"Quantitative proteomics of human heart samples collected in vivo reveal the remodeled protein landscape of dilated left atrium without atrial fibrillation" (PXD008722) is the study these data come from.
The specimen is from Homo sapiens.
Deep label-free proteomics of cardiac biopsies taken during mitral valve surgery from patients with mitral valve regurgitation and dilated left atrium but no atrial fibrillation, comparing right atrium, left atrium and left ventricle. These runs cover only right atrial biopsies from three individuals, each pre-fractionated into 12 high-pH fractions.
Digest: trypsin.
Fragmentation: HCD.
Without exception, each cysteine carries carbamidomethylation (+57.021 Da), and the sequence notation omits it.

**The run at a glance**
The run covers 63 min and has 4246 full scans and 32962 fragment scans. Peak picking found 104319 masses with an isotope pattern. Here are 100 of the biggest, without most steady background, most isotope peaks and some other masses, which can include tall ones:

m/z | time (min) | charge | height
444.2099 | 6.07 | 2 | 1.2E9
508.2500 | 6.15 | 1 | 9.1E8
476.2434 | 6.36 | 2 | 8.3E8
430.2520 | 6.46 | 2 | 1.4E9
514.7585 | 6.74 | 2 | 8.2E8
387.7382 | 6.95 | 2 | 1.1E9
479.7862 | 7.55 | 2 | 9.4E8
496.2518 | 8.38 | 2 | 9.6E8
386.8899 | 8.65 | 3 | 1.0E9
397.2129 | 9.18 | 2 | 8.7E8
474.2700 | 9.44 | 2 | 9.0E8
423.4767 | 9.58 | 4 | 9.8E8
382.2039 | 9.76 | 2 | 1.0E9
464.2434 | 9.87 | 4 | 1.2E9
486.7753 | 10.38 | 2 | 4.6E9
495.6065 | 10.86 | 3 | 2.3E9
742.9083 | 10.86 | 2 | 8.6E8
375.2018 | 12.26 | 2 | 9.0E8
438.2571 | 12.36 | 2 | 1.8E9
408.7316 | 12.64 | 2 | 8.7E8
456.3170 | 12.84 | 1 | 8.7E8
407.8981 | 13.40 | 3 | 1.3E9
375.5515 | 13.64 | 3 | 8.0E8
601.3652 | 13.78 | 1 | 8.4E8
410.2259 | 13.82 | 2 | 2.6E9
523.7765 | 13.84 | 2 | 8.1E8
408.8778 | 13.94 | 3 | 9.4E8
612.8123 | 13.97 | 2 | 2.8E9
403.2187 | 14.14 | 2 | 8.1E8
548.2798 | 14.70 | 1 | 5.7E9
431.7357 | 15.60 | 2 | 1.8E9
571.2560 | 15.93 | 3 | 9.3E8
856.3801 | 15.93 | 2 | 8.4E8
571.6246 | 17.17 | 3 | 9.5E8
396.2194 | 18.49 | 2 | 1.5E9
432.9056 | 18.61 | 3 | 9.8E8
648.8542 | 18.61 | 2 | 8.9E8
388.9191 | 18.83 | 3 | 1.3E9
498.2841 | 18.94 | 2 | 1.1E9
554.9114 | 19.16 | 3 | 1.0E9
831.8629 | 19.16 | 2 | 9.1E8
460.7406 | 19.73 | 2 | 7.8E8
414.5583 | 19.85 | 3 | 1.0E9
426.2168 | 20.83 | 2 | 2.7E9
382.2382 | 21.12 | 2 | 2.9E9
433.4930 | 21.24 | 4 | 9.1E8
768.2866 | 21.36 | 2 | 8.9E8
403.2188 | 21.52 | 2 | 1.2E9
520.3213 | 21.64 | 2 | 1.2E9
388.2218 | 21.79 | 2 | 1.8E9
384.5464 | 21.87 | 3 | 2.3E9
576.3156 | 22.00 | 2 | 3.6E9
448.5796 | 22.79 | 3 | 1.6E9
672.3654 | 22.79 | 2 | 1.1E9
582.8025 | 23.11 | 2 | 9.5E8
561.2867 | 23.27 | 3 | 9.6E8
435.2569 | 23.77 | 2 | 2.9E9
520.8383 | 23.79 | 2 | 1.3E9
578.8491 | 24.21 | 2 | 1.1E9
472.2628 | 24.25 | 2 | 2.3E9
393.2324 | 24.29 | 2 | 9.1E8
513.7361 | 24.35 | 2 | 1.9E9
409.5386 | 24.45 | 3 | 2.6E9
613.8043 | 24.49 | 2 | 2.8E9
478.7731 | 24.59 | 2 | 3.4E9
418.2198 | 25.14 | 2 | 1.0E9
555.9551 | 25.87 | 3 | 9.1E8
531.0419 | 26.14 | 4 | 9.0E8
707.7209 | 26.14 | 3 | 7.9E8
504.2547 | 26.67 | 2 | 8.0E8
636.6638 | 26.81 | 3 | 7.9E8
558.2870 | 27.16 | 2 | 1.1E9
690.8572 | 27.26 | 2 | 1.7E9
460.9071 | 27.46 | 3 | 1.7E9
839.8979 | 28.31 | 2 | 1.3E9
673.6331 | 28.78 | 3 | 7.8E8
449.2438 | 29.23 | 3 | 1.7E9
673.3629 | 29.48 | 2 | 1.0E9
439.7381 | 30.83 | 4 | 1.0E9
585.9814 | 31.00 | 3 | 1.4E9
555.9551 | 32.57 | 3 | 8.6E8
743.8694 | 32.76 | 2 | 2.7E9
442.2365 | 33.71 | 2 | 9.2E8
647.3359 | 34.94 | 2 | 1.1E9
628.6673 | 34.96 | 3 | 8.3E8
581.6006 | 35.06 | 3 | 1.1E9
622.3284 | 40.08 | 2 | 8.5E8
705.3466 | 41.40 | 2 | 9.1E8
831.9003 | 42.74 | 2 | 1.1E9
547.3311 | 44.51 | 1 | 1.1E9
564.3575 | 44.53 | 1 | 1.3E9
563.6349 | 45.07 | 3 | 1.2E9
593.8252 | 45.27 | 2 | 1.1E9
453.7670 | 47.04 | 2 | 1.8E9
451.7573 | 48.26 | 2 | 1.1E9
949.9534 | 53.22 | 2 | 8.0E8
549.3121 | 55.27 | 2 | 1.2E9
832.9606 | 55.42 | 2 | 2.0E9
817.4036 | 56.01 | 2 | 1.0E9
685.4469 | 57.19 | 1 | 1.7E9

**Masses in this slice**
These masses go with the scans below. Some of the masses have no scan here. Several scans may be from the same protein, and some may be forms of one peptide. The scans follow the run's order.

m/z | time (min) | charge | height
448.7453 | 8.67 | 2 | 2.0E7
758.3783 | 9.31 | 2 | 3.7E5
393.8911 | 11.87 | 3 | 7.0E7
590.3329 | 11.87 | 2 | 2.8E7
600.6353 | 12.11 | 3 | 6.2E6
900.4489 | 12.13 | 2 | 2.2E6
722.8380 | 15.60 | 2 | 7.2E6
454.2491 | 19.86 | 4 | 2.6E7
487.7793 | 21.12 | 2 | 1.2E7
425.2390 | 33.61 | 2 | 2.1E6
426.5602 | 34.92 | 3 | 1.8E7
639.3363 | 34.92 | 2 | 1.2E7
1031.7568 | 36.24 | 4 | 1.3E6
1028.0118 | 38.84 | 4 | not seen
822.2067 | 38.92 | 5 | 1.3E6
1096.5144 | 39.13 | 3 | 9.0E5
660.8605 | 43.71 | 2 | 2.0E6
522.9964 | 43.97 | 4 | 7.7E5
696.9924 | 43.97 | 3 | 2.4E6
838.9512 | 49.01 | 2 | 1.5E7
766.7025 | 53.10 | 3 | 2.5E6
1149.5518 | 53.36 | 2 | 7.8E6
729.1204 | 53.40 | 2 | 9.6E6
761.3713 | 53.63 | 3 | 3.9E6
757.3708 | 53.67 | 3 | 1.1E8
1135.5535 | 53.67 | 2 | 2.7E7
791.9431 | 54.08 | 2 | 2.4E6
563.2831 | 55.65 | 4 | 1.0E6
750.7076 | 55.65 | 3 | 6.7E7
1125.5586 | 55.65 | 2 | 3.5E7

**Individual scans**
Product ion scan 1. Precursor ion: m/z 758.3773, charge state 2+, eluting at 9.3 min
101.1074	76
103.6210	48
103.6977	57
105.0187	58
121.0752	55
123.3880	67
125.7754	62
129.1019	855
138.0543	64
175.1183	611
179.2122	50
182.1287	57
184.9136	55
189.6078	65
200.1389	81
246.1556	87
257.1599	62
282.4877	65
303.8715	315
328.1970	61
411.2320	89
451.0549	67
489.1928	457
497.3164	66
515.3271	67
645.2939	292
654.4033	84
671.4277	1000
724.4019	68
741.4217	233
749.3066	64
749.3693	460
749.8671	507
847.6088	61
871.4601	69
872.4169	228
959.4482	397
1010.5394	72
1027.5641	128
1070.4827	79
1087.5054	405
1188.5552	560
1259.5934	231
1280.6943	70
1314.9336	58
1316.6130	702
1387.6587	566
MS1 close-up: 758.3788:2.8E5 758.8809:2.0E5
Putative IDs:
* KAGATQSNIRPGGGSD [0.99]
Source protein: Xin actin-binding repeat-containing protein 1 (XIRP1, Q702N8)
Explained peaks:
y14	1316.6130
y15	1387.6587
y12	1188.5552
p-NH3 2+	749.8671
p-H2O 2+	749.3693
y6	489.1928
y11	1087.5054
y10	959.4482
y7	645.2939
y13	1259.5934
y9	872.4169
b10	1027.5641
b5-H2O	411.2320
b2	200.1389
y11-NH3	1070.4827
a1	101.1074
b10-NH3	1010.5394
b9	871.4601
b3	257.1599
b4	328.1970
b2-H2O	182.1287

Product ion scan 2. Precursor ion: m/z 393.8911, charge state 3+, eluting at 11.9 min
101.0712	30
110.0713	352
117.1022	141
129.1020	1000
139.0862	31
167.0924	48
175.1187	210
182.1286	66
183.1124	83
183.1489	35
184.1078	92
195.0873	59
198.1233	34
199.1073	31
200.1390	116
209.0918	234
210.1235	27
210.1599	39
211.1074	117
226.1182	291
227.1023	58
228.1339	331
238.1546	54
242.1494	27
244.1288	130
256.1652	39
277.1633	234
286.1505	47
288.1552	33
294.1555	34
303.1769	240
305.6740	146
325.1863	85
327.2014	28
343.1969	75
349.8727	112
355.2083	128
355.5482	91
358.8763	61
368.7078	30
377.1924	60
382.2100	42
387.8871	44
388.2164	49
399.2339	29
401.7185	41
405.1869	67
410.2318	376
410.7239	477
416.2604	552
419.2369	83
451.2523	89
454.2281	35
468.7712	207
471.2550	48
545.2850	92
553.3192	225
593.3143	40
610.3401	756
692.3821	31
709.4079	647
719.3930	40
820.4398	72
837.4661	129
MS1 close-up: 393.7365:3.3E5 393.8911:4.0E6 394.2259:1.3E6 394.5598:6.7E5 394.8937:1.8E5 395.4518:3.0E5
Putative IDs:
* DKVQVGHLQR [0.99]
Source protein: Xin actin-binding repeat-containing protein 1 (XIRP1, Q702N8)
Explained peaks:
y5	610.3401
y6	709.4079
y3	416.2604
y7-NH3 2+	410.7239
Imm-H	110.0713
internal-VQ	228.1339
b2-H2O	226.1182
y2	303.1769
y4 2+	277.1633
y4	553.3192
y1	175.1187
y8 2+	468.7712
y5 2+	305.6740
b2	244.1288
y7	837.4661
y6 2+	355.2083
internal-VQ-CO	200.1390
y9 3+	355.5482
b3-H2O	325.1863
y7 2+	419.2369
b3	343.1969
y7-NH3	820.4398
internal-GH	195.0873
b2-NH3	227.1023
p-NH3 3+	388.2164
internal-GH-CO	167.0924
b4	471.2550
y2-NH3	286.1505
p-H2O 3+	387.8871
y5-NH3	593.3143
b4-NH3	454.2281
internal-VGH	294.1555
y6-NH3	692.3821
Imm-Q	101.0712
y3-NH3	399.2339
internal-VQV	327.2014
internal-LQ	242.1494

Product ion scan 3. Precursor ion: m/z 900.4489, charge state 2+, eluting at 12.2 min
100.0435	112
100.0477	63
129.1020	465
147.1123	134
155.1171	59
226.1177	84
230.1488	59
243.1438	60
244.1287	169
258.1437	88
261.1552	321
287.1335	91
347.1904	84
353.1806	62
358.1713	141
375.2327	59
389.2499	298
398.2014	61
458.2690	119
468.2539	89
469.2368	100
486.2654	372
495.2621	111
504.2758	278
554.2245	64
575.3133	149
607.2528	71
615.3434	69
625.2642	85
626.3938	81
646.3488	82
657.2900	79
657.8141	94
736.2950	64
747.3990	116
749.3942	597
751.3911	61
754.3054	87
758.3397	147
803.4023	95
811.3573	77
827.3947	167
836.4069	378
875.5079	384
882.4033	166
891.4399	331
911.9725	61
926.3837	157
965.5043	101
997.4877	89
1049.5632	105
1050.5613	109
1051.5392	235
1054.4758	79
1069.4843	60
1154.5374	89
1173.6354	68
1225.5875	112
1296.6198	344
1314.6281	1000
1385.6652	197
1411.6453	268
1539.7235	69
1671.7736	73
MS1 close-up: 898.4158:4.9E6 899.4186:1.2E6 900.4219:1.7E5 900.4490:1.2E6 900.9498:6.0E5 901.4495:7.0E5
Putative IDs:
* KTGQAPGYSYTAAN(deam)KNK [0.99]
Source protein: Cytochrome c (CYCS, P99999)
Explained peaks:
y12	1314.6281
y1-H2O	129.1020
y16 2+	836.4069
b5	486.2654
b13	1296.6198
p-H2O 2+	891.4399
y2	261.1552
y3	389.2499
y4	504.2758
b14	1411.6453
y13	1385.6652
y2-NH3	244.1287
b16 2+	827.3947
y5	575.3133
internal-N(deam)KN	358.1713
y1	147.1123
a5	458.2690
y7	747.3990
b12	1225.5875
b5-NH3	469.2368
b8	803.4023
y12 2+	657.8141
internal-TGQ	287.1335
b5-H2O	468.2539
b11	1154.5374
y9	997.4877
internal-APG	226.1177
y6	646.3488
b4-NH3	398.2014
y2-H2O	243.1438
b2	230.1488

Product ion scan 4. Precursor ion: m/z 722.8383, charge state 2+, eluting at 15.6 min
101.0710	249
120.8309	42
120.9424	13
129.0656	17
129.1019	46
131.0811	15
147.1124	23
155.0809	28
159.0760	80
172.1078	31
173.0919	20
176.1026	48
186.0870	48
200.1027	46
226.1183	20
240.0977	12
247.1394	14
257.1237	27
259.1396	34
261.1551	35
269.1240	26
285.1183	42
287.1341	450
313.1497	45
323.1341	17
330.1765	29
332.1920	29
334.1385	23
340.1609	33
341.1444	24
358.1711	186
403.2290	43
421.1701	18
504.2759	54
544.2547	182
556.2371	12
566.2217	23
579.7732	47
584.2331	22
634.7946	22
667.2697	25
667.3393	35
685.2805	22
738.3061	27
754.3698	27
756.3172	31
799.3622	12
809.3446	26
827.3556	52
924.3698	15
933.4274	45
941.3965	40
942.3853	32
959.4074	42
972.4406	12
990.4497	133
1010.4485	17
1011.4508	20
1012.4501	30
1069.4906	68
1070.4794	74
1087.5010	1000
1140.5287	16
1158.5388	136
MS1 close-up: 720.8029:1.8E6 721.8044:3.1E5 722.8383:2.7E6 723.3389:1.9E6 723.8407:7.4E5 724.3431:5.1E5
Putative IDs: unknown

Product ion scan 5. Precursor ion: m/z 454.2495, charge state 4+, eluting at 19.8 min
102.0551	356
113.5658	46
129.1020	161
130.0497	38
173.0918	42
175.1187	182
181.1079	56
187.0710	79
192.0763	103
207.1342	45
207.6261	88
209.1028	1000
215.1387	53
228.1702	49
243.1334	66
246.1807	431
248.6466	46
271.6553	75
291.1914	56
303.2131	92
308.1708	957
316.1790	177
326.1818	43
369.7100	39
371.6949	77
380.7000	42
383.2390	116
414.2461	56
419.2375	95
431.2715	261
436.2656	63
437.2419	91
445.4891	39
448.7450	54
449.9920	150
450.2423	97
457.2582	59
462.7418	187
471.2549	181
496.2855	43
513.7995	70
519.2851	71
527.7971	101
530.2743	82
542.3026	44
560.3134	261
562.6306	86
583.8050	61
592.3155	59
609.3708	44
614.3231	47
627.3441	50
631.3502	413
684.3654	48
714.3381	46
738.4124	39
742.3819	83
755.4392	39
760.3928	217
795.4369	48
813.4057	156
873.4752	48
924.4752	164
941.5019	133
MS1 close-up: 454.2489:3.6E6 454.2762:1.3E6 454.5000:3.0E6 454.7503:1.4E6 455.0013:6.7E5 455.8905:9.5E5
Putative IDs: no reliable match

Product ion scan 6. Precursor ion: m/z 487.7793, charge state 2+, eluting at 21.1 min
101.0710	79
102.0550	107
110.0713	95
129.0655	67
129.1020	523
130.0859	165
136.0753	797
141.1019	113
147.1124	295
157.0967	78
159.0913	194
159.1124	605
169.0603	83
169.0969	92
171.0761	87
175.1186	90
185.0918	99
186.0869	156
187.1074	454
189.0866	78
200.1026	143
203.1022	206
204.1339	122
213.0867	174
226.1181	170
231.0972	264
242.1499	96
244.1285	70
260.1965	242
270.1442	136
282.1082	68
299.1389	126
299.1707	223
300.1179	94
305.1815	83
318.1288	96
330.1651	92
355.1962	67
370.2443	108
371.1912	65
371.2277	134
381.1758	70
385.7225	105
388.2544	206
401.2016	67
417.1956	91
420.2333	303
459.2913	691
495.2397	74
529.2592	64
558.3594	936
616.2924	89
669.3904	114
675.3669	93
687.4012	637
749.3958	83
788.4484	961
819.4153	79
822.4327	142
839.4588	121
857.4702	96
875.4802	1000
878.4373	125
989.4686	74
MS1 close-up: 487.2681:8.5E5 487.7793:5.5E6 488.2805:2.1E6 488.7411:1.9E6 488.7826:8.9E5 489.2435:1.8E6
Putative IDs:
* VSTEVAQLK [0.99]
Source protein: Xin actin-binding repeat-containing protein 1 (XIRP1, Q702N8)
Explained peaks:
y8	875.4802
y7	788.4484
y5	558.3594
y4	459.2913
y6	687.4012
a2	159.1124
y1-H2O	129.1020
b2	187.1074
y1	147.1124
internal-TE	231.0972
y2	260.1965
internal-VAQ	299.1707
y3	388.2544
internal-TE-CO	203.1022
internal-TE-H2O	213.0867
y1-NH3	130.0859
internal-AQ	200.1026
b3-H2O	270.1442
y3-NH3	371.2277
y6-H2O	669.3904
y3-H2O	370.2443
Imm-E	102.0550
y7-H2O 2+	385.7225
internal-QL	242.1499
internal-STE	318.1288
y8-H2O	857.4702
internal-STE-H2O	300.1179
b2-H2O	169.0969
internal-TEV	330.1651
b4	417.1956
internal-ST-H2O	171.0761
Imm-Q	101.0710
internal-ST	189.0866
internal-TEVA	401.2016

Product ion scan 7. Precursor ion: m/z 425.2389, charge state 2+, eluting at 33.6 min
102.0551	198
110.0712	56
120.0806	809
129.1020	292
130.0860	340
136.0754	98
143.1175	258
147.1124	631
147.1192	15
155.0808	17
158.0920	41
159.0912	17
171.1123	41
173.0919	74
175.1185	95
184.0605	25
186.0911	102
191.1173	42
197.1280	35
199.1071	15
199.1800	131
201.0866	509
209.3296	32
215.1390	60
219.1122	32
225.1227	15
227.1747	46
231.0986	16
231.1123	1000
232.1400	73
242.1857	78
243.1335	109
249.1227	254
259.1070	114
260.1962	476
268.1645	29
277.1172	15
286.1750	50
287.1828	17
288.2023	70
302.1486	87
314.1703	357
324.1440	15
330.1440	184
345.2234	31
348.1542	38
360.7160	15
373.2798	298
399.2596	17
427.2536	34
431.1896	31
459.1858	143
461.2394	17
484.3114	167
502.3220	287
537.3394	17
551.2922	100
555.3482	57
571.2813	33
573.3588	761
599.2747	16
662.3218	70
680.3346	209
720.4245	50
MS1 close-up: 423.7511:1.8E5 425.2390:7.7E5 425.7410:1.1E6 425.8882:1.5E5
Putative IDs:
* EFAELIK [0.99]
Source protein: Myotubularin-related protein 9 (MTMR9, Q96QG7)
Explained peaks:
Imm-F	120.0806
y5	573.3588
y1	147.1124
internal-AE	201.0866
y2	260.1962
internal-AEL	314.1703
y1-NH3	130.0860
y3	373.2798
y1-H2O	129.1020
y4	502.3220
a2	249.1227
a1	102.0551
b3-H2O	330.1440
y4-H2O	484.3114
b4-H2O	459.1858
internal-LI-CO	199.1800
b2-H2O	259.1070
internal-EL	243.1335
y2-H2O	242.1857
internal-AE-CO	173.0919
internal-EL-CO	215.1390
y5-H2O	555.3482
y6	720.4245
internal-LI	227.1747
internal-FA-CO	191.1173
b3	348.1542
internal-AELI	427.2536
internal-FA	219.1122
internal-FAEL	461.2394
y5 2+	287.1828
internal-EL-H2O	225.1227
y6 2+	360.7160
b2	277.1172

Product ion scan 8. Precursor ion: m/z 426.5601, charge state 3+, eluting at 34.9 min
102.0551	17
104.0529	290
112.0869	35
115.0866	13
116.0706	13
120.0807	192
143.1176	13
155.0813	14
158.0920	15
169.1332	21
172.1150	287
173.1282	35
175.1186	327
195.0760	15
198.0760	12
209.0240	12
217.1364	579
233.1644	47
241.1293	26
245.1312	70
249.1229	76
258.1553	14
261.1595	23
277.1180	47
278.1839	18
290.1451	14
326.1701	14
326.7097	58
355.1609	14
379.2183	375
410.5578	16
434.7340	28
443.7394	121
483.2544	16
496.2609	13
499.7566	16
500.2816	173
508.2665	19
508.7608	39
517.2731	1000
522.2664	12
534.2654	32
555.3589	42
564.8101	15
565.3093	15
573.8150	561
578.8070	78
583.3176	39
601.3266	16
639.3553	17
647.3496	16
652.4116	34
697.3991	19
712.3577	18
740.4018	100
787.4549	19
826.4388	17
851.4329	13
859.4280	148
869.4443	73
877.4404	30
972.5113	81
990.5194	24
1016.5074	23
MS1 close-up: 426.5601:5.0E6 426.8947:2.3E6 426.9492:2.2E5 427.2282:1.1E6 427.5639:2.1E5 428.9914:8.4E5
Putative IDs:
* MLFETRPLDR [0.99]
Source protein: Xin actin-binding repeat-containing protein 1 (XIRP1, Q702N8)
Explained peaks:
y8 2+	517.2731
a2	217.1364
y9 2+	573.8150
y6 2+	379.2183
y1	175.1186
Imm-M	104.0529
Imm-F	120.0807
y4	500.2816
y7 2+	443.7394
y6-NH3	740.4018
internal-FE-CO	249.1229
y7-NH3	869.4443
b2	245.1312
internal-LF-CO	233.1644
internal-FE	277.1180
y8-NH3 2+	508.7608
Imm-R-NH3	112.0869
internal-FETR	534.2654
y7-H2O 2+	434.7340
y8-NH3	1016.5074
internal-LF	261.1595
y8-H2O 2+	508.2665
Imm-E	102.0551
y5-NH3	639.3553
y4-NH3	483.2544
y9-H2O 2+ isotope	565.3093
y9-H2O 2+	564.8101
y1-NH3	158.0920
y2	290.1451
internal-PLD	326.1701
internal-TR	258.1553

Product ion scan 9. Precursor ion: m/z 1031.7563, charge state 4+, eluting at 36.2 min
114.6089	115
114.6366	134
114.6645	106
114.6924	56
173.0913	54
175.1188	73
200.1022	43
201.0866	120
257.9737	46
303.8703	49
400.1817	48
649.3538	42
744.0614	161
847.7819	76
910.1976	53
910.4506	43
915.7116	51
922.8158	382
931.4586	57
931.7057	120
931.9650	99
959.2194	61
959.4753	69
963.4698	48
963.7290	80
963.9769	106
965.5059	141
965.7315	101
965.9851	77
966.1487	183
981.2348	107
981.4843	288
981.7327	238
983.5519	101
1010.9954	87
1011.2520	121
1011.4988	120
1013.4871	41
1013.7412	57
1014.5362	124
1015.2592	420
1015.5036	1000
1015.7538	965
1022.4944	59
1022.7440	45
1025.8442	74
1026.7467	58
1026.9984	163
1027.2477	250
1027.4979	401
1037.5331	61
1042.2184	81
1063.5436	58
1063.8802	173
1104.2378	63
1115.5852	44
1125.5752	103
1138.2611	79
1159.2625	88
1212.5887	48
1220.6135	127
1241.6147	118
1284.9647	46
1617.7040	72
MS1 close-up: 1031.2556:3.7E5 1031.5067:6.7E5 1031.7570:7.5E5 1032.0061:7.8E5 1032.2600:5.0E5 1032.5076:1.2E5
Putative IDs:
* AEAQSCTWM(ox)FKPQPVDRPVGSREQHLQVSQVPAGER at M+2 [0.60]
* AEAQSCTW(ox)MFKPQPVDRPVGSREQHLQVSQVPAGER at M+2 [0.25]
These differ only in where the modification sits.
Source protein: Xin actin-binding repeat-containing protein 1 (XIRP1, Q702N8)
Explained peaks for the first candidate:
p-CH4SO 4+ isotope	1015.5036
p-CH4SO 4+ 2nd isotope	1015.7538
p-CH4SO 4+	1015.2592
p-NH3 4+ 2nd isotope	1027.4979
y25 3+	922.8158
y34 4+ isotope	981.4843
p-NH3 4+ isotope	1027.2477
y34 4+ 2nd isotope	981.7327
y28 3+ isotope	1063.8802
p-NH3 4+	1026.9984
y20 3+	744.0614
y26 3+	965.5059
y27 3+	1014.5362
b2	201.0866
y32 3+	1241.6147
y34 4+	981.2348
y33 4+ 2nd isotope	963.9769
y29 3+	1125.5752
y30 3+	1159.2625
y33 4+ isotope	963.7290
y23 3+	847.7819
y1	175.1188
y19 2+	1037.5331
y28 3+	1063.5436
p-H2O 4+	1026.7467
a2	173.0913
y33 4+	963.4698
y31 3+	1212.5887
b4	400.1817
y20 2+	1115.5852

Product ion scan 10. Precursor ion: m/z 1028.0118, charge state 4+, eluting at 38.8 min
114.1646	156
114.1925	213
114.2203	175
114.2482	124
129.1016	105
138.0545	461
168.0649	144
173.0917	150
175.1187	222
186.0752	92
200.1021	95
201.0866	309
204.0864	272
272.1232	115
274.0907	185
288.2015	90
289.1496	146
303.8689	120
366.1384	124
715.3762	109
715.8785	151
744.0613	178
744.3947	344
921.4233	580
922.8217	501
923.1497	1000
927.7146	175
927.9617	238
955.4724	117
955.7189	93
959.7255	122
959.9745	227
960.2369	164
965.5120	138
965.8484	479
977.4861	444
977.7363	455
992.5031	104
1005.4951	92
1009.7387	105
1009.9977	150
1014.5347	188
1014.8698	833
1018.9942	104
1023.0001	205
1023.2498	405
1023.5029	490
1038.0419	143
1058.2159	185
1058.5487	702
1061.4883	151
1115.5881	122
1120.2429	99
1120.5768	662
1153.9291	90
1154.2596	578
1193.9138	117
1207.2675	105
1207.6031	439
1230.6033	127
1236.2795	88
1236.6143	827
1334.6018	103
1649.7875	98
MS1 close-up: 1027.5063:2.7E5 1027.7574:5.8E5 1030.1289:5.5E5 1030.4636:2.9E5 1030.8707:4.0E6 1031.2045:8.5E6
Putative IDs:
* AEAQSCTWMFKPQPVDRPVGSREQHLQVSQVPAGER at M+3 [0.85]
Source protein: Xin actin-binding repeat-containing protein 1 (XIRP1, Q702N8)
Explained peaks:
y25 3+ isotope	923.1497
y27 3+ isotope	1014.8698
y32 3+ isotope	1236.6143
y28 3+ isotope	1058.5487
y29 3+ isotope	1120.5768
y30 3+ isotope	1154.2596
y25 3+	922.8217
p-NH3 4+ 2nd isotope	1023.5029
y26 3+ isotope	965.8484
y31 3+ isotope	1207.6031
p-NH3 4+ isotope	1023.2498
y20 3+ isotope	744.3947
b2	201.0866
y1	175.1187
p-NH3 4+	1023.0001
y27 3+	1014.5347
y28 3+	1058.2159
y20 3+	744.0613
y13-H2O 2+	715.8785
a2	173.0917
y26 3+	965.5120
y20 2+	1115.5881
b3	272.1232
y31 3+	1207.2675
y29 3+	1120.2429
y30 3+	1153.9291
y32 3+	1236.2795

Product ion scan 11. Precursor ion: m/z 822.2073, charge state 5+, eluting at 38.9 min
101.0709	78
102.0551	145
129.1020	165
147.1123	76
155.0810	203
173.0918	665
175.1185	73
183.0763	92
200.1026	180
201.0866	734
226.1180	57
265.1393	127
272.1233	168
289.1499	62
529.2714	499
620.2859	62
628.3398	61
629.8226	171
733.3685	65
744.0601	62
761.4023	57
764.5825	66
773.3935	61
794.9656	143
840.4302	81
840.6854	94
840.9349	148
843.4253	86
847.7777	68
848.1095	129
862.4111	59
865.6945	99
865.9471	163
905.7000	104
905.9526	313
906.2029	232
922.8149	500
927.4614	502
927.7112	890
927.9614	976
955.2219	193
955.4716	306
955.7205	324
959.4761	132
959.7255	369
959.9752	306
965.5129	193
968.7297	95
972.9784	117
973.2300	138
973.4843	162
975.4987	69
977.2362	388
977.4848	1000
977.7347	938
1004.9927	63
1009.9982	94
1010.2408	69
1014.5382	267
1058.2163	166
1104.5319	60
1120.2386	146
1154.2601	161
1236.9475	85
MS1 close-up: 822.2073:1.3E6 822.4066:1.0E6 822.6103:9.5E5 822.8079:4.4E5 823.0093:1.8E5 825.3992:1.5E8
Putative IDs:
* AEAQSCTWMFKPQPVDRPVGSREQHLQVSQVPAGER at M+1 [0.90]
Source protein: Xin actin-binding repeat-containing protein 1 (XIRP1, Q702N8)
Explained peaks:
b2	201.0866
a2	173.0918
y25 3+	922.8149
y5	529.2714
y27 3+	1014.5382
y26 3+	965.5129
b3	272.1233
y28 3+	1058.2163
y29 3+	1120.2386
Imm-E	102.0551
y23 3+ isotope	848.1095
y5 2+	265.1393
b2-H2O	183.0763
y8	843.4253
Imm-Q	101.0709
y1	175.1185
y23 3+	847.7777
y20 3+	744.0601
y6	628.3398
internal-PAG	226.1180

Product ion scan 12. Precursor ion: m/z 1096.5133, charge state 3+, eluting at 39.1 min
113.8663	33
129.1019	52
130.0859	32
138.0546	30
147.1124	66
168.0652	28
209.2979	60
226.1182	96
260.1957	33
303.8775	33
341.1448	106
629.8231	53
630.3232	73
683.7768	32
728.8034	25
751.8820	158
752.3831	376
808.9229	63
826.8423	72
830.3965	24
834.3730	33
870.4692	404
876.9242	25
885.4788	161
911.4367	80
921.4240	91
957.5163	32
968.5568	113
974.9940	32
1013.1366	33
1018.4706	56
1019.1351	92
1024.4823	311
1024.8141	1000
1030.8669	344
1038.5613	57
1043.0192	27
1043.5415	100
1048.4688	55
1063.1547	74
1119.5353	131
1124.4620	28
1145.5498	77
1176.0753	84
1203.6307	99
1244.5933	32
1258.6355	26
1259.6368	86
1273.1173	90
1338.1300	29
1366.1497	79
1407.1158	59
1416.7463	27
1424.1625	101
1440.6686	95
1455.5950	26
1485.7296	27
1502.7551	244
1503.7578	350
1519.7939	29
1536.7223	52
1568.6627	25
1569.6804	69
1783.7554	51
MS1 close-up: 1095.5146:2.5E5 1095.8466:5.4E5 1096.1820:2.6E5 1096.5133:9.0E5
Putative IDs:
* VDPQDGEGHLSSDSSSALPFSQ(deam)SAPQRDELK at M+2 [0.90]
Source protein: Xin actin-binding repeat-containing protein 1 (XIRP1, Q702N8)
Explained peaks:
y29 3+ isotope	1024.8141
y13 2+	752.3831
y13	1503.7578
y29 3+	1024.4823
y7	885.4788
y21 2+	1119.5353
internal-DPQ	341.1448
y9	1043.5415
y24 2+	1273.1173
y11	1259.6368
y22 2+	1176.0753
y26 2+	1366.1497
y11 2+	630.3232
b17-NH3 2+	826.8423
y1	147.1124
y14 2+	808.9229
b10	1048.4688
y1-H2O	129.1019
y2	260.1957
y1-NH3	130.0859
y23 2+	1244.5933
y18 2+	974.9940
y13-H2O	1485.7296

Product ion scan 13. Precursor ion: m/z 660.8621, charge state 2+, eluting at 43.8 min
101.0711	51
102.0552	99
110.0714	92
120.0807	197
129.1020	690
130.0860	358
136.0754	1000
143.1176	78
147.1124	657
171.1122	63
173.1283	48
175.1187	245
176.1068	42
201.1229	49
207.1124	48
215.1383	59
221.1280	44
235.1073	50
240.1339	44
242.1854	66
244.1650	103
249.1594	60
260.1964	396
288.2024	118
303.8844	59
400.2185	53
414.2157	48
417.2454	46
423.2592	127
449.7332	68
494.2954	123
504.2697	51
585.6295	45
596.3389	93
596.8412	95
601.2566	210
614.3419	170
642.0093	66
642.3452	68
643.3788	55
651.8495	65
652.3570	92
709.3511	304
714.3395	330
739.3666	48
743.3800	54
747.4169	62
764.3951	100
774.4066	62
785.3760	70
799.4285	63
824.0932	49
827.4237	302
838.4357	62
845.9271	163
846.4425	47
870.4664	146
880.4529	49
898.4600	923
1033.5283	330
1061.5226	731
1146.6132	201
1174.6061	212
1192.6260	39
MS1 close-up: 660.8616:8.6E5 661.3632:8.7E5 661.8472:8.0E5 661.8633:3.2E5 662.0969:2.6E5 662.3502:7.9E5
Putative IDs:
* EERADLIAYLK [0.99]
Source protein: Cytochrome c (CYCS, P99999)
Explained peaks:
Imm-Y	136.0754
b8	898.4600
b9	1061.5226
y1-H2O	129.1020
y1	147.1124
y2	260.1964
y1-NH3	130.0860
a9	1033.5283
b6	714.3395
b7	827.4237
b10	1174.6061
b5	601.2566
a10	1146.6132
a8	870.4664
y3	423.2592
y4	494.2954
a1	102.0552
y10 2+ isotope	596.8412
y10 2+	596.3389
p-H2O 2+ isotope	652.3570
b8 2+	449.7332
y2-H2O	242.1854
p-H2O 2+	651.8495
a7	799.4285
internal-AY	235.1073
b8-H2O	880.4529
internal-AY-CO	207.1124
b7 2+	414.2157

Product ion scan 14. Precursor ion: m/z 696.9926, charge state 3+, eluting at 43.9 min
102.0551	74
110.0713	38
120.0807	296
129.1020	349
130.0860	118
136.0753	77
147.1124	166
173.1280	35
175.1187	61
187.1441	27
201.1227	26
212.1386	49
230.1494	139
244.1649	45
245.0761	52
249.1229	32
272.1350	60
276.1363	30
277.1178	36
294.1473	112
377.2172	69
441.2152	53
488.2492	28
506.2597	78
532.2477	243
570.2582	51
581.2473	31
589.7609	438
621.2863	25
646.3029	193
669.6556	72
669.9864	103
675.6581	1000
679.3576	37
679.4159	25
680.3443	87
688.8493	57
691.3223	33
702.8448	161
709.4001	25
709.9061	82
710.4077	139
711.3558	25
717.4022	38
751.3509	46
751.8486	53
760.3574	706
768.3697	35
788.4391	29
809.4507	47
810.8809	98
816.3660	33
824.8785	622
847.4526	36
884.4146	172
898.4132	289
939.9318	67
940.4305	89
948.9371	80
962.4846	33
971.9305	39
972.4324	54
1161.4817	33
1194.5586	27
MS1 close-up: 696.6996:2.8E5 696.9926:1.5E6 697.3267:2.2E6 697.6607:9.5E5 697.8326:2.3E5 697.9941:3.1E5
Putative IDs:
* RDRTQQYDDLIDEFM(ox)K [0.99]
Source protein: NAD-dependent malic enzyme, mitochondrial (ME2, P23368)
Explained peaks:
p-CH4SO 3+	675.6581
b12 2+	760.3574
b13 2+	824.8785
b9 2+	589.7609
y1-H2O	129.1020
Imm-F	120.0807
b14 2+	898.4132
b8 2+	532.2477
b10 2+	646.3029
y1	147.1124
b11 2+	702.8448
y2-CH4SO	230.1494
y1-NH3	130.0860
y2	294.1473
y4-CH4SO	506.2597
Imm-Y	136.0753
Imm-E	102.0551
y3-CH4SO	377.2172
b2	272.1350
b15 2+ isotope	972.4324
b12-NH3 2+	751.8486
y3	441.2152
internal-DE	245.0761
y4	570.2582
b12-H2O 2+	751.3509
b15 2+	971.9305
y7-CH4SO	847.4526
y2-NH3	277.1178
b6-NH3	768.3697
b13-NH3 2+	816.3660
p-NH3 3+	691.3223
y8-CH4SO	962.4846
b9-NH3	1161.4817
b9-NH3 2+	581.2473
y2-H2O	276.1363
y5-CH4SO	621.2863

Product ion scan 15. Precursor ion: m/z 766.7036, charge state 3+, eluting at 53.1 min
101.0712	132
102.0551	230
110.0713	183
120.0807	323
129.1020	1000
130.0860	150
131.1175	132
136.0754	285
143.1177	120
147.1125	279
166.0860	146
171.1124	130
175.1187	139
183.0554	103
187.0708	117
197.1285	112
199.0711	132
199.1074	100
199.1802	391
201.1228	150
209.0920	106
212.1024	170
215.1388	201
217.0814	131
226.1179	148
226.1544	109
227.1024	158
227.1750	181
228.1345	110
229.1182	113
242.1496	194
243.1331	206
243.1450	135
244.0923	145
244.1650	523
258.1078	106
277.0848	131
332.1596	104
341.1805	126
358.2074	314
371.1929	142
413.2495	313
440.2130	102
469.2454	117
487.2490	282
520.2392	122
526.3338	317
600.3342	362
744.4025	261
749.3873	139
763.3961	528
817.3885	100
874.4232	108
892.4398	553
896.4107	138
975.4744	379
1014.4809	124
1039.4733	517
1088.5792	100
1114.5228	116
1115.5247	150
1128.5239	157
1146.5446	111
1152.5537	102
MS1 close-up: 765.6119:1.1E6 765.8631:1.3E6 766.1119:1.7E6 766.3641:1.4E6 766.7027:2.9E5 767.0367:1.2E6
Putative IDs:
* NKGIIW(diox)GEDTLM(ox)EYLENPK [0.90]
Source protein: Cytochrome c (CYCS, P99999)
Explained peaks:
y1-H2O	129.1020
y7	892.4398
y6	763.3961
y2	244.1650
y8	1039.4733
internal-II-CO	199.1802
y8-CH4SO	975.4744
y5	600.3342
b5	526.3338
y3	358.2074
b4	413.2495
Imm-Y	136.0754
y4	487.2490
y1	147.1125
b6	744.4025
Imm-E	102.0551
internal-LE	243.1331
internal-TL	215.1388
internal-II	227.1750
internal-NP	212.1024
b10-H2O	1128.5239
y1-NH3	130.0860
b2-NH3	226.1179
internal-EN	244.0923
b2	243.1450
internal-DT-H2O	199.0711
internal-M(ox)E	277.0848
internal-DT	217.0814
internal-GI	171.1124
y3-NH3	341.1805
y8 2+	520.2392
internal-GI-CO	143.1177
internal-GE	187.0708
internal-TL-H2O	197.1285
b10	1146.5446
y2-H2O	226.1544
y7-H2O	874.4232
internal-IW(diox)	332.1596
y9	1152.5537

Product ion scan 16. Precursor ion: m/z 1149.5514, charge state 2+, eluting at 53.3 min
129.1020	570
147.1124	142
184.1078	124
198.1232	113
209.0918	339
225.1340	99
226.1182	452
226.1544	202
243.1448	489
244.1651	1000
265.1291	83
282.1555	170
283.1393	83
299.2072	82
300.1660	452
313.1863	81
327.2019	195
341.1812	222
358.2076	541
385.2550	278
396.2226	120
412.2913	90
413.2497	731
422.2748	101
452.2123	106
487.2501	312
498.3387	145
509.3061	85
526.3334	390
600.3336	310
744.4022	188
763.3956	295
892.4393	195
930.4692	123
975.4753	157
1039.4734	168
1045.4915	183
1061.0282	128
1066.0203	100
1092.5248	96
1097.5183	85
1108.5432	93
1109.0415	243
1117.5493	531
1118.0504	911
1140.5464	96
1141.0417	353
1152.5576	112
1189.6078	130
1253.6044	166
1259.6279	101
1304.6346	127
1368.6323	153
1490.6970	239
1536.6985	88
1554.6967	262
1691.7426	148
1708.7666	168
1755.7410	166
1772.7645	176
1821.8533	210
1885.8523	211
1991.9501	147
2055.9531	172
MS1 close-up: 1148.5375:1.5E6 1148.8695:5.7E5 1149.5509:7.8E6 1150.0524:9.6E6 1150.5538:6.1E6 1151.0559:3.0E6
Same neutral mass as scan 15, at another charge and at about the same time. Shared peaks include scan 15's y2, y3, y4, y5, y6, y7, y8 and y9.
Putative IDs:
* NKGIIW(diox)GEDTLM(ox)EYLENPK [0.90]
Source protein: Cytochrome c (CYCS, P99999)
Explained peaks:
y2	244.1651
p-CH4SO 2+ isotope	1118.0504
b4	413.2497
y1-H2O	129.1020
y3	358.2076
p-CH4SO 2+	1117.5493
b2	243.1448
b3	300.1660
b2-NH3	226.1182
b5	526.3334
p-NH3 2+	1141.0417
y4	487.2501
y5	600.3336
y6	763.3956
a4	385.2550
y13	1554.6967
y13-CH4SO	1490.6970
y3-NH3	341.1812
y15	1885.8523
y15-CH4SO	1821.8533
y2-H2O	226.1544
y7	892.4393
b6	744.4022
b9	1045.4915
y14	1772.7645
y17	2055.9531
b3-H2O	282.1555
y14-CH4SO	1708.7666
y8	1039.4734
y14-NH3	1755.7410
y10	1253.6044
y8-CH4SO	975.4753
y11	1368.6323
y17-CH4SO	1991.9501
a5	498.3387
y1	147.1124
y10-CH4SO	1189.6078
y11-CH4SO	1304.6346
b8	930.4692
b4-NH3	396.2226
y9	1152.5576
b11	1259.6279
b2-H2O	225.1340
y18 2+	1092.5248
p-H2O 2+	1140.5464
internal-KGII	412.2913
y13-H2O	1536.6985
b5-NH3	509.3061
b3-NH3	283.1393
internal-KGI	299.2072

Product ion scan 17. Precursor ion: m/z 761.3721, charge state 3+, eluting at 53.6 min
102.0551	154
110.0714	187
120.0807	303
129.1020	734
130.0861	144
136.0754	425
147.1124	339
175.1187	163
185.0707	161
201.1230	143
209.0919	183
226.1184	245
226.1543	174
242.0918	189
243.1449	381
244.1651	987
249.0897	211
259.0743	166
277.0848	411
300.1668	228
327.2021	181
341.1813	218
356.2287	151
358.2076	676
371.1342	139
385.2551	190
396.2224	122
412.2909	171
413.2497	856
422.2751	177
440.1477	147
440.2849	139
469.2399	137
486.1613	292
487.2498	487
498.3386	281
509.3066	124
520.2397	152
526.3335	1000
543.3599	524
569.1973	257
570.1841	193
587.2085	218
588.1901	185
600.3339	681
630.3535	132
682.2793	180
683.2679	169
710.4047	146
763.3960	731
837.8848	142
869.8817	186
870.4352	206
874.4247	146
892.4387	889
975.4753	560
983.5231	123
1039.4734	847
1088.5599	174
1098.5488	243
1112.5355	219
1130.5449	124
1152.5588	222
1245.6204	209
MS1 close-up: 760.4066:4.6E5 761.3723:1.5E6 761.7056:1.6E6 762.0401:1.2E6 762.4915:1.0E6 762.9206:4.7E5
Compared with scan 16, the neutral mass is about 15.99 Da lighter. Recurring here: scan 16's y2, y3, y4, y5, y6, y7, y8 and y9.
Putative IDs:
* NKGIIW(ox)GEDTLM(ox)EYLENPK [0.70]
Source protein: Cytochrome c (CYCS, P99999), if the peptide is right
Explained peaks:
b5	526.3335
y2	244.1651
y7	892.4387
b4	413.2497
y8	1039.4734
y1-H2O	129.1020
y6	763.3960
y5	600.3339
y3	358.2076
y8-CH4SO	975.4753
y4	487.2498
Imm-Y	136.0754
internal-M(ox)E	277.0848
b2	243.1449
y1	147.1124
a5	498.3386
b2-NH3	226.1184
b3	300.1668
y9	1152.5588
b10-H2O	1112.5355
y3-NH3	341.1813
internal-M(ox)E-CO	249.0897
a4	385.2551
y14-H2O 2+	869.8817
y2-H2O	226.1543
y9-CH4SO	1088.5599
internal-KGII	412.2909
internal-M(ox)E-H2O	259.0743
Imm-E	102.0551
y8 2+	520.2397
internal-M(ox)EY	440.1477
y7-H2O	874.4247
y1-NH3	130.0861
y4-H2O	469.2399
b5-NH3	509.3066
b10	1130.5449
b4-NH3	396.2224

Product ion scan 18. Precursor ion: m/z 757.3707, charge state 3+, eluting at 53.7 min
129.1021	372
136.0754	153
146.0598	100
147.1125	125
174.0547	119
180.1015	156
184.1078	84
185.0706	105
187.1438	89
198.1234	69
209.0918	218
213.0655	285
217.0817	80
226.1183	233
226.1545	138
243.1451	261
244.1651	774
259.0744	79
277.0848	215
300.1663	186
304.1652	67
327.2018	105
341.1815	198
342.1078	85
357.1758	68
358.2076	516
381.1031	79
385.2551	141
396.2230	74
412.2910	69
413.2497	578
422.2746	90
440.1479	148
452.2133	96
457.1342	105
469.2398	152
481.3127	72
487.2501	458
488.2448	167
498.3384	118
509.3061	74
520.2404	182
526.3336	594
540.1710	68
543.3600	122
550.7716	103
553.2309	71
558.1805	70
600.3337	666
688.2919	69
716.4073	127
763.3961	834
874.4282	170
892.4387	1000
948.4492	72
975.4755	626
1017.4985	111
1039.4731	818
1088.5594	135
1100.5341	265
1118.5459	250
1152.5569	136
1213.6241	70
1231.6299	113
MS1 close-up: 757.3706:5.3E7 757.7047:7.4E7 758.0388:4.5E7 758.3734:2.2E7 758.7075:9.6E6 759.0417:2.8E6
Relative to scan 16, the neutral mass is about 28.00 Da lighter. Shared peaks include scan 16's y2, y3, y4, y5, y6, y7, y8 and y9. Moved by the same mass: scan 16's b6 to 716.4073, b9 to 1017.4985, b11 to 1231.6299.
Putative IDs:
* NKGIIW(kyn)GEDTLM(ox)EYLENPK [0.90]
Source protein: Cytochrome c (CYCS, P99999)
Explained peaks:
y7	892.4387
y6	763.3961
y8	1039.4731
y2	244.1651
y5	600.3337
y8-CH4SO	975.4755
b5	526.3336
b4	413.2497
y3	358.2076
y4	487.2501
y1-H2O	129.1021
b10-H2O	1100.5341
b2	243.1451
b10	1118.5459
b2-NH3	226.1183
internal-M(ox)E	277.0848
y3-NH3	341.1815
b3	300.1663
y8 2+	520.2404
y7-H2O	874.4282
y8-CH4SO 2+	488.2448
Imm-Y	136.0754
y4-H2O	469.2398
internal-M(ox)EY	440.1479
a4	385.2551
y2-H2O	226.1545
y9	1152.5569
y9-CH4SO	1088.5594
b6	716.4073
y1	147.1125
a5	498.3384
b11	1231.6299
b9	1017.4985
b10-H2O 2+	550.7716
internal-DT	217.0817
internal-M(ox)E-H2O	259.0744
b4-NH3	396.2230
b5-NH3	509.3061
internal-LM(ox)EY	553.2309
b11-H2O	1213.6241
internal-KGII	412.2910
b4-H2O 2+	198.1234
internal-LEN	357.1758
internal-IW(kyn)	304.1652

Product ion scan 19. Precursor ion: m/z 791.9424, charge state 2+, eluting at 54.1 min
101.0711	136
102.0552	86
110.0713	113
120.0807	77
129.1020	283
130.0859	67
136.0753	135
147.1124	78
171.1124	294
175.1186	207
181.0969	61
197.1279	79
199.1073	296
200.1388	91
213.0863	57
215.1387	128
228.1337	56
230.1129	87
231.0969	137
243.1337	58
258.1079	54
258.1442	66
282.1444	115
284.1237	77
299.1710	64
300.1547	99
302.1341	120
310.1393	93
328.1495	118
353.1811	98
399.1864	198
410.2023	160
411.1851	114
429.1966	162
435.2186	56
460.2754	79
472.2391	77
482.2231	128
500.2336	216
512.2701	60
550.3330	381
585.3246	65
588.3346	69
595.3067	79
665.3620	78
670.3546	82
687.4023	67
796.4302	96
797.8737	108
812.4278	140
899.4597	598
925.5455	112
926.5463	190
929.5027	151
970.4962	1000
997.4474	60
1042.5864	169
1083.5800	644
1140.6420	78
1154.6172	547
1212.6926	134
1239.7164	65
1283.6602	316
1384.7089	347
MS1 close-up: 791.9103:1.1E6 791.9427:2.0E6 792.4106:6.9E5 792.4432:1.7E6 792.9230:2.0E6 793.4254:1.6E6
Putative IDs:
* ELQGLLNQVQALEK [0.90]
Source protein: Xin actin-binding repeat-containing protein 1 (XIRP1, Q702N8)
Explained peaks:
y1-H2O	129.1020
y9	1042.5864
b4-H2O	410.2023
y8	929.5027
Imm-Q	101.0711
y11	1212.6926
a2	215.1387
b4-NH3	411.1851
b3-H2O	353.1811
a1	102.0552
y4	460.2754
y1	147.1124
y5	588.3346
y6	687.4023
y1-NH3	130.0859
y2-H2O	258.1442
b2	243.1337

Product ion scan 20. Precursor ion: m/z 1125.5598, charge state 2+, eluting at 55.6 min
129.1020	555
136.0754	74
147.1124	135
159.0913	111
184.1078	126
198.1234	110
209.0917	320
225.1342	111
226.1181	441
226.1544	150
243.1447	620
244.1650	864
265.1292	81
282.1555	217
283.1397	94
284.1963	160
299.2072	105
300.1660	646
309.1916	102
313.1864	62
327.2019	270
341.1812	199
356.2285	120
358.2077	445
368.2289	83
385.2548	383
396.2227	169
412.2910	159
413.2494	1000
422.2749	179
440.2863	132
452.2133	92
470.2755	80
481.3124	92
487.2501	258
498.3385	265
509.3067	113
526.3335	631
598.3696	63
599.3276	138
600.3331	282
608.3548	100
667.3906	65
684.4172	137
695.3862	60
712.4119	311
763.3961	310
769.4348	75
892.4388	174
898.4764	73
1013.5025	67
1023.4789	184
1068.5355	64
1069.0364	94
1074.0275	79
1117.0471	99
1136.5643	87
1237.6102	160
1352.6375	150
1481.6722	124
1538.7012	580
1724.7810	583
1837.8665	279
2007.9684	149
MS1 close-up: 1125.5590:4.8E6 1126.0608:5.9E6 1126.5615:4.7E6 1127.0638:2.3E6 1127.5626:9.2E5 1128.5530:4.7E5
Against scan 18, the neutral mass is about 19.99 Da lighter. Shared peaks include that scan's b5, y1, y2, y3, y4, y5, y6 and y7.
Putative IDs:
* NKGIIWGEDTLMEYLENPK [0.99]
Source protein: Cytochrome c (CYCS, P99999)
Explained peaks:
b4	413.2494
y2	244.1650
b3	300.1660
b5	526.3335
b2	243.1447
y14	1724.7810
y13	1538.7012
y1-H2O	129.1020
y3	358.2077
b2-NH3	226.1181
a4	385.2548
b6	712.4119
y6	763.3961
y5	600.3331
y15	1837.8665
a5	498.3385
y4	487.2501
b3-H2O	282.1555
y3-NH3	341.1812
y8	1023.4789
y7	892.4388
b4-NH3	396.2227
y10	1237.6102
internal-GII	284.1963
internal-KGII	412.2910
y11	1352.6375
y2-H2O	226.1544
y17	2007.9684
a6	684.4172
y1	147.1124
y12	1481.6722
b5-NH3	509.3067
Imm-W	159.0913
b2-H2O	225.1342
internal-KGI	299.2072
p-NH3 2+	1117.0471
b3-NH3	283.1397
y18 2+ isotope	1069.0364
y9	1136.5643
internal-GIIW	470.2755
b7	769.4348
Imm-Y	136.0754
b8	898.4764
b9	1013.5025
y18 2+	1068.5355
b6-NH3	695.3862

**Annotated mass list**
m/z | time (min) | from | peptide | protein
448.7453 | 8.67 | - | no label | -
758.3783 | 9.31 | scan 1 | KAGATQSNIRPGGGSD | XIRP1
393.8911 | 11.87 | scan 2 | DKVQVGHLQR | XIRP1
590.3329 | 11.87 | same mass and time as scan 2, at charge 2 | DKVQVGHLQR | XIRP1
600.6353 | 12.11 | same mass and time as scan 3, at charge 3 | KTGQAPGYSYTAAN(deam)KNK | CYCS
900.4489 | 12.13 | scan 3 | KTGQAPGYSYTAAN(deam)KNK | CYCS
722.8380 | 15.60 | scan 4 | no label | -
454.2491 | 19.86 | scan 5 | no label | -
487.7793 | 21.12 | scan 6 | VSTEVAQLK | XIRP1
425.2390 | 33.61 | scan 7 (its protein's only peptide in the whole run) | EFAELIK | MTMR9 (rests on one peptide)
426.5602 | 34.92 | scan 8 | MLFETRPLDR | XIRP1
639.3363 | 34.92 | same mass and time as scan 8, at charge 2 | MLFETRPLDR | XIRP1
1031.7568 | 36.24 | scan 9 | AEAQSCTWM(ox)FKPQPVDRPVGSREQHLQVSQVPAGER at M+2 (site uncertain) | XIRP1
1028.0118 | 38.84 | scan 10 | AEAQSCTWMFKPQPVDRPVGSREQHLQVSQVPAGER at M+3 | XIRP1
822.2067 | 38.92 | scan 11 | AEAQSCTWMFKPQPVDRPVGSREQHLQVSQVPAGER at M+1 | XIRP1
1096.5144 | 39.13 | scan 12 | VDPQDGEGHLSSDSSSALPFSQ(deam)SAPQRDELK at M+2 | XIRP1
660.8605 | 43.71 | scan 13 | EERADLIAYLK | CYCS
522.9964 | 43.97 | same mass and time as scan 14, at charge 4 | RDRTQQYDDLIDEFM(ox)K | ME2
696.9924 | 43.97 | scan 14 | RDRTQQYDDLIDEFM(ox)K | ME2
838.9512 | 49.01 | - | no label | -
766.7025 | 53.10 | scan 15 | NKGIIW(diox)GEDTLM(ox)EYLENPK | CYCS
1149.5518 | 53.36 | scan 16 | NKGIIW(diox)GEDTLM(ox)EYLENPK | CYCS
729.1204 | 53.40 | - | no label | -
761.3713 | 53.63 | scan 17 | NKGIIW(ox)GEDTLM(ox)EYLENPK (uncertain) | CYCS, if the peptide is right
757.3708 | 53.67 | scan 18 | NKGIIW(kyn)GEDTLM(ox)EYLENPK | CYCS
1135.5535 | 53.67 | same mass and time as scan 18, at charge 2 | NKGIIW(kyn)GEDTLM(ox)EYLENPK | CYCS
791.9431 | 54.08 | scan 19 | ELQGLLNQVQALEK | XIRP1
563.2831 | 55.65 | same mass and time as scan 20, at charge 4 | NKGIIWGEDTLMEYLENPK | CYCS
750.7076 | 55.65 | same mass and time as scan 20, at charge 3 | NKGIIWGEDTLMEYLENPK | CYCS
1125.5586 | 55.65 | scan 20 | NKGIIWGEDTLMEYLENPK | CYCS

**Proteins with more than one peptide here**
- Scans 1, 2, 6, 8, 9, 10, 11, 12 and 19: 7 peptides of Xin actin-binding repeat-containing protein 1 (XIRP1, Q702N8). These scans cover residues 193-202, 395-435, 621-656, 1095-1110, 1470-1483 and 1532-1540 of its 1843 residues.
- Scans 3, 13, 15, 16, 18 and 20: 3 peptides of Cytochrome c (CYCS, P99999). These scans cover residues 40-73 and 90-100 of its 105 residues. Scan 17 may belong here too.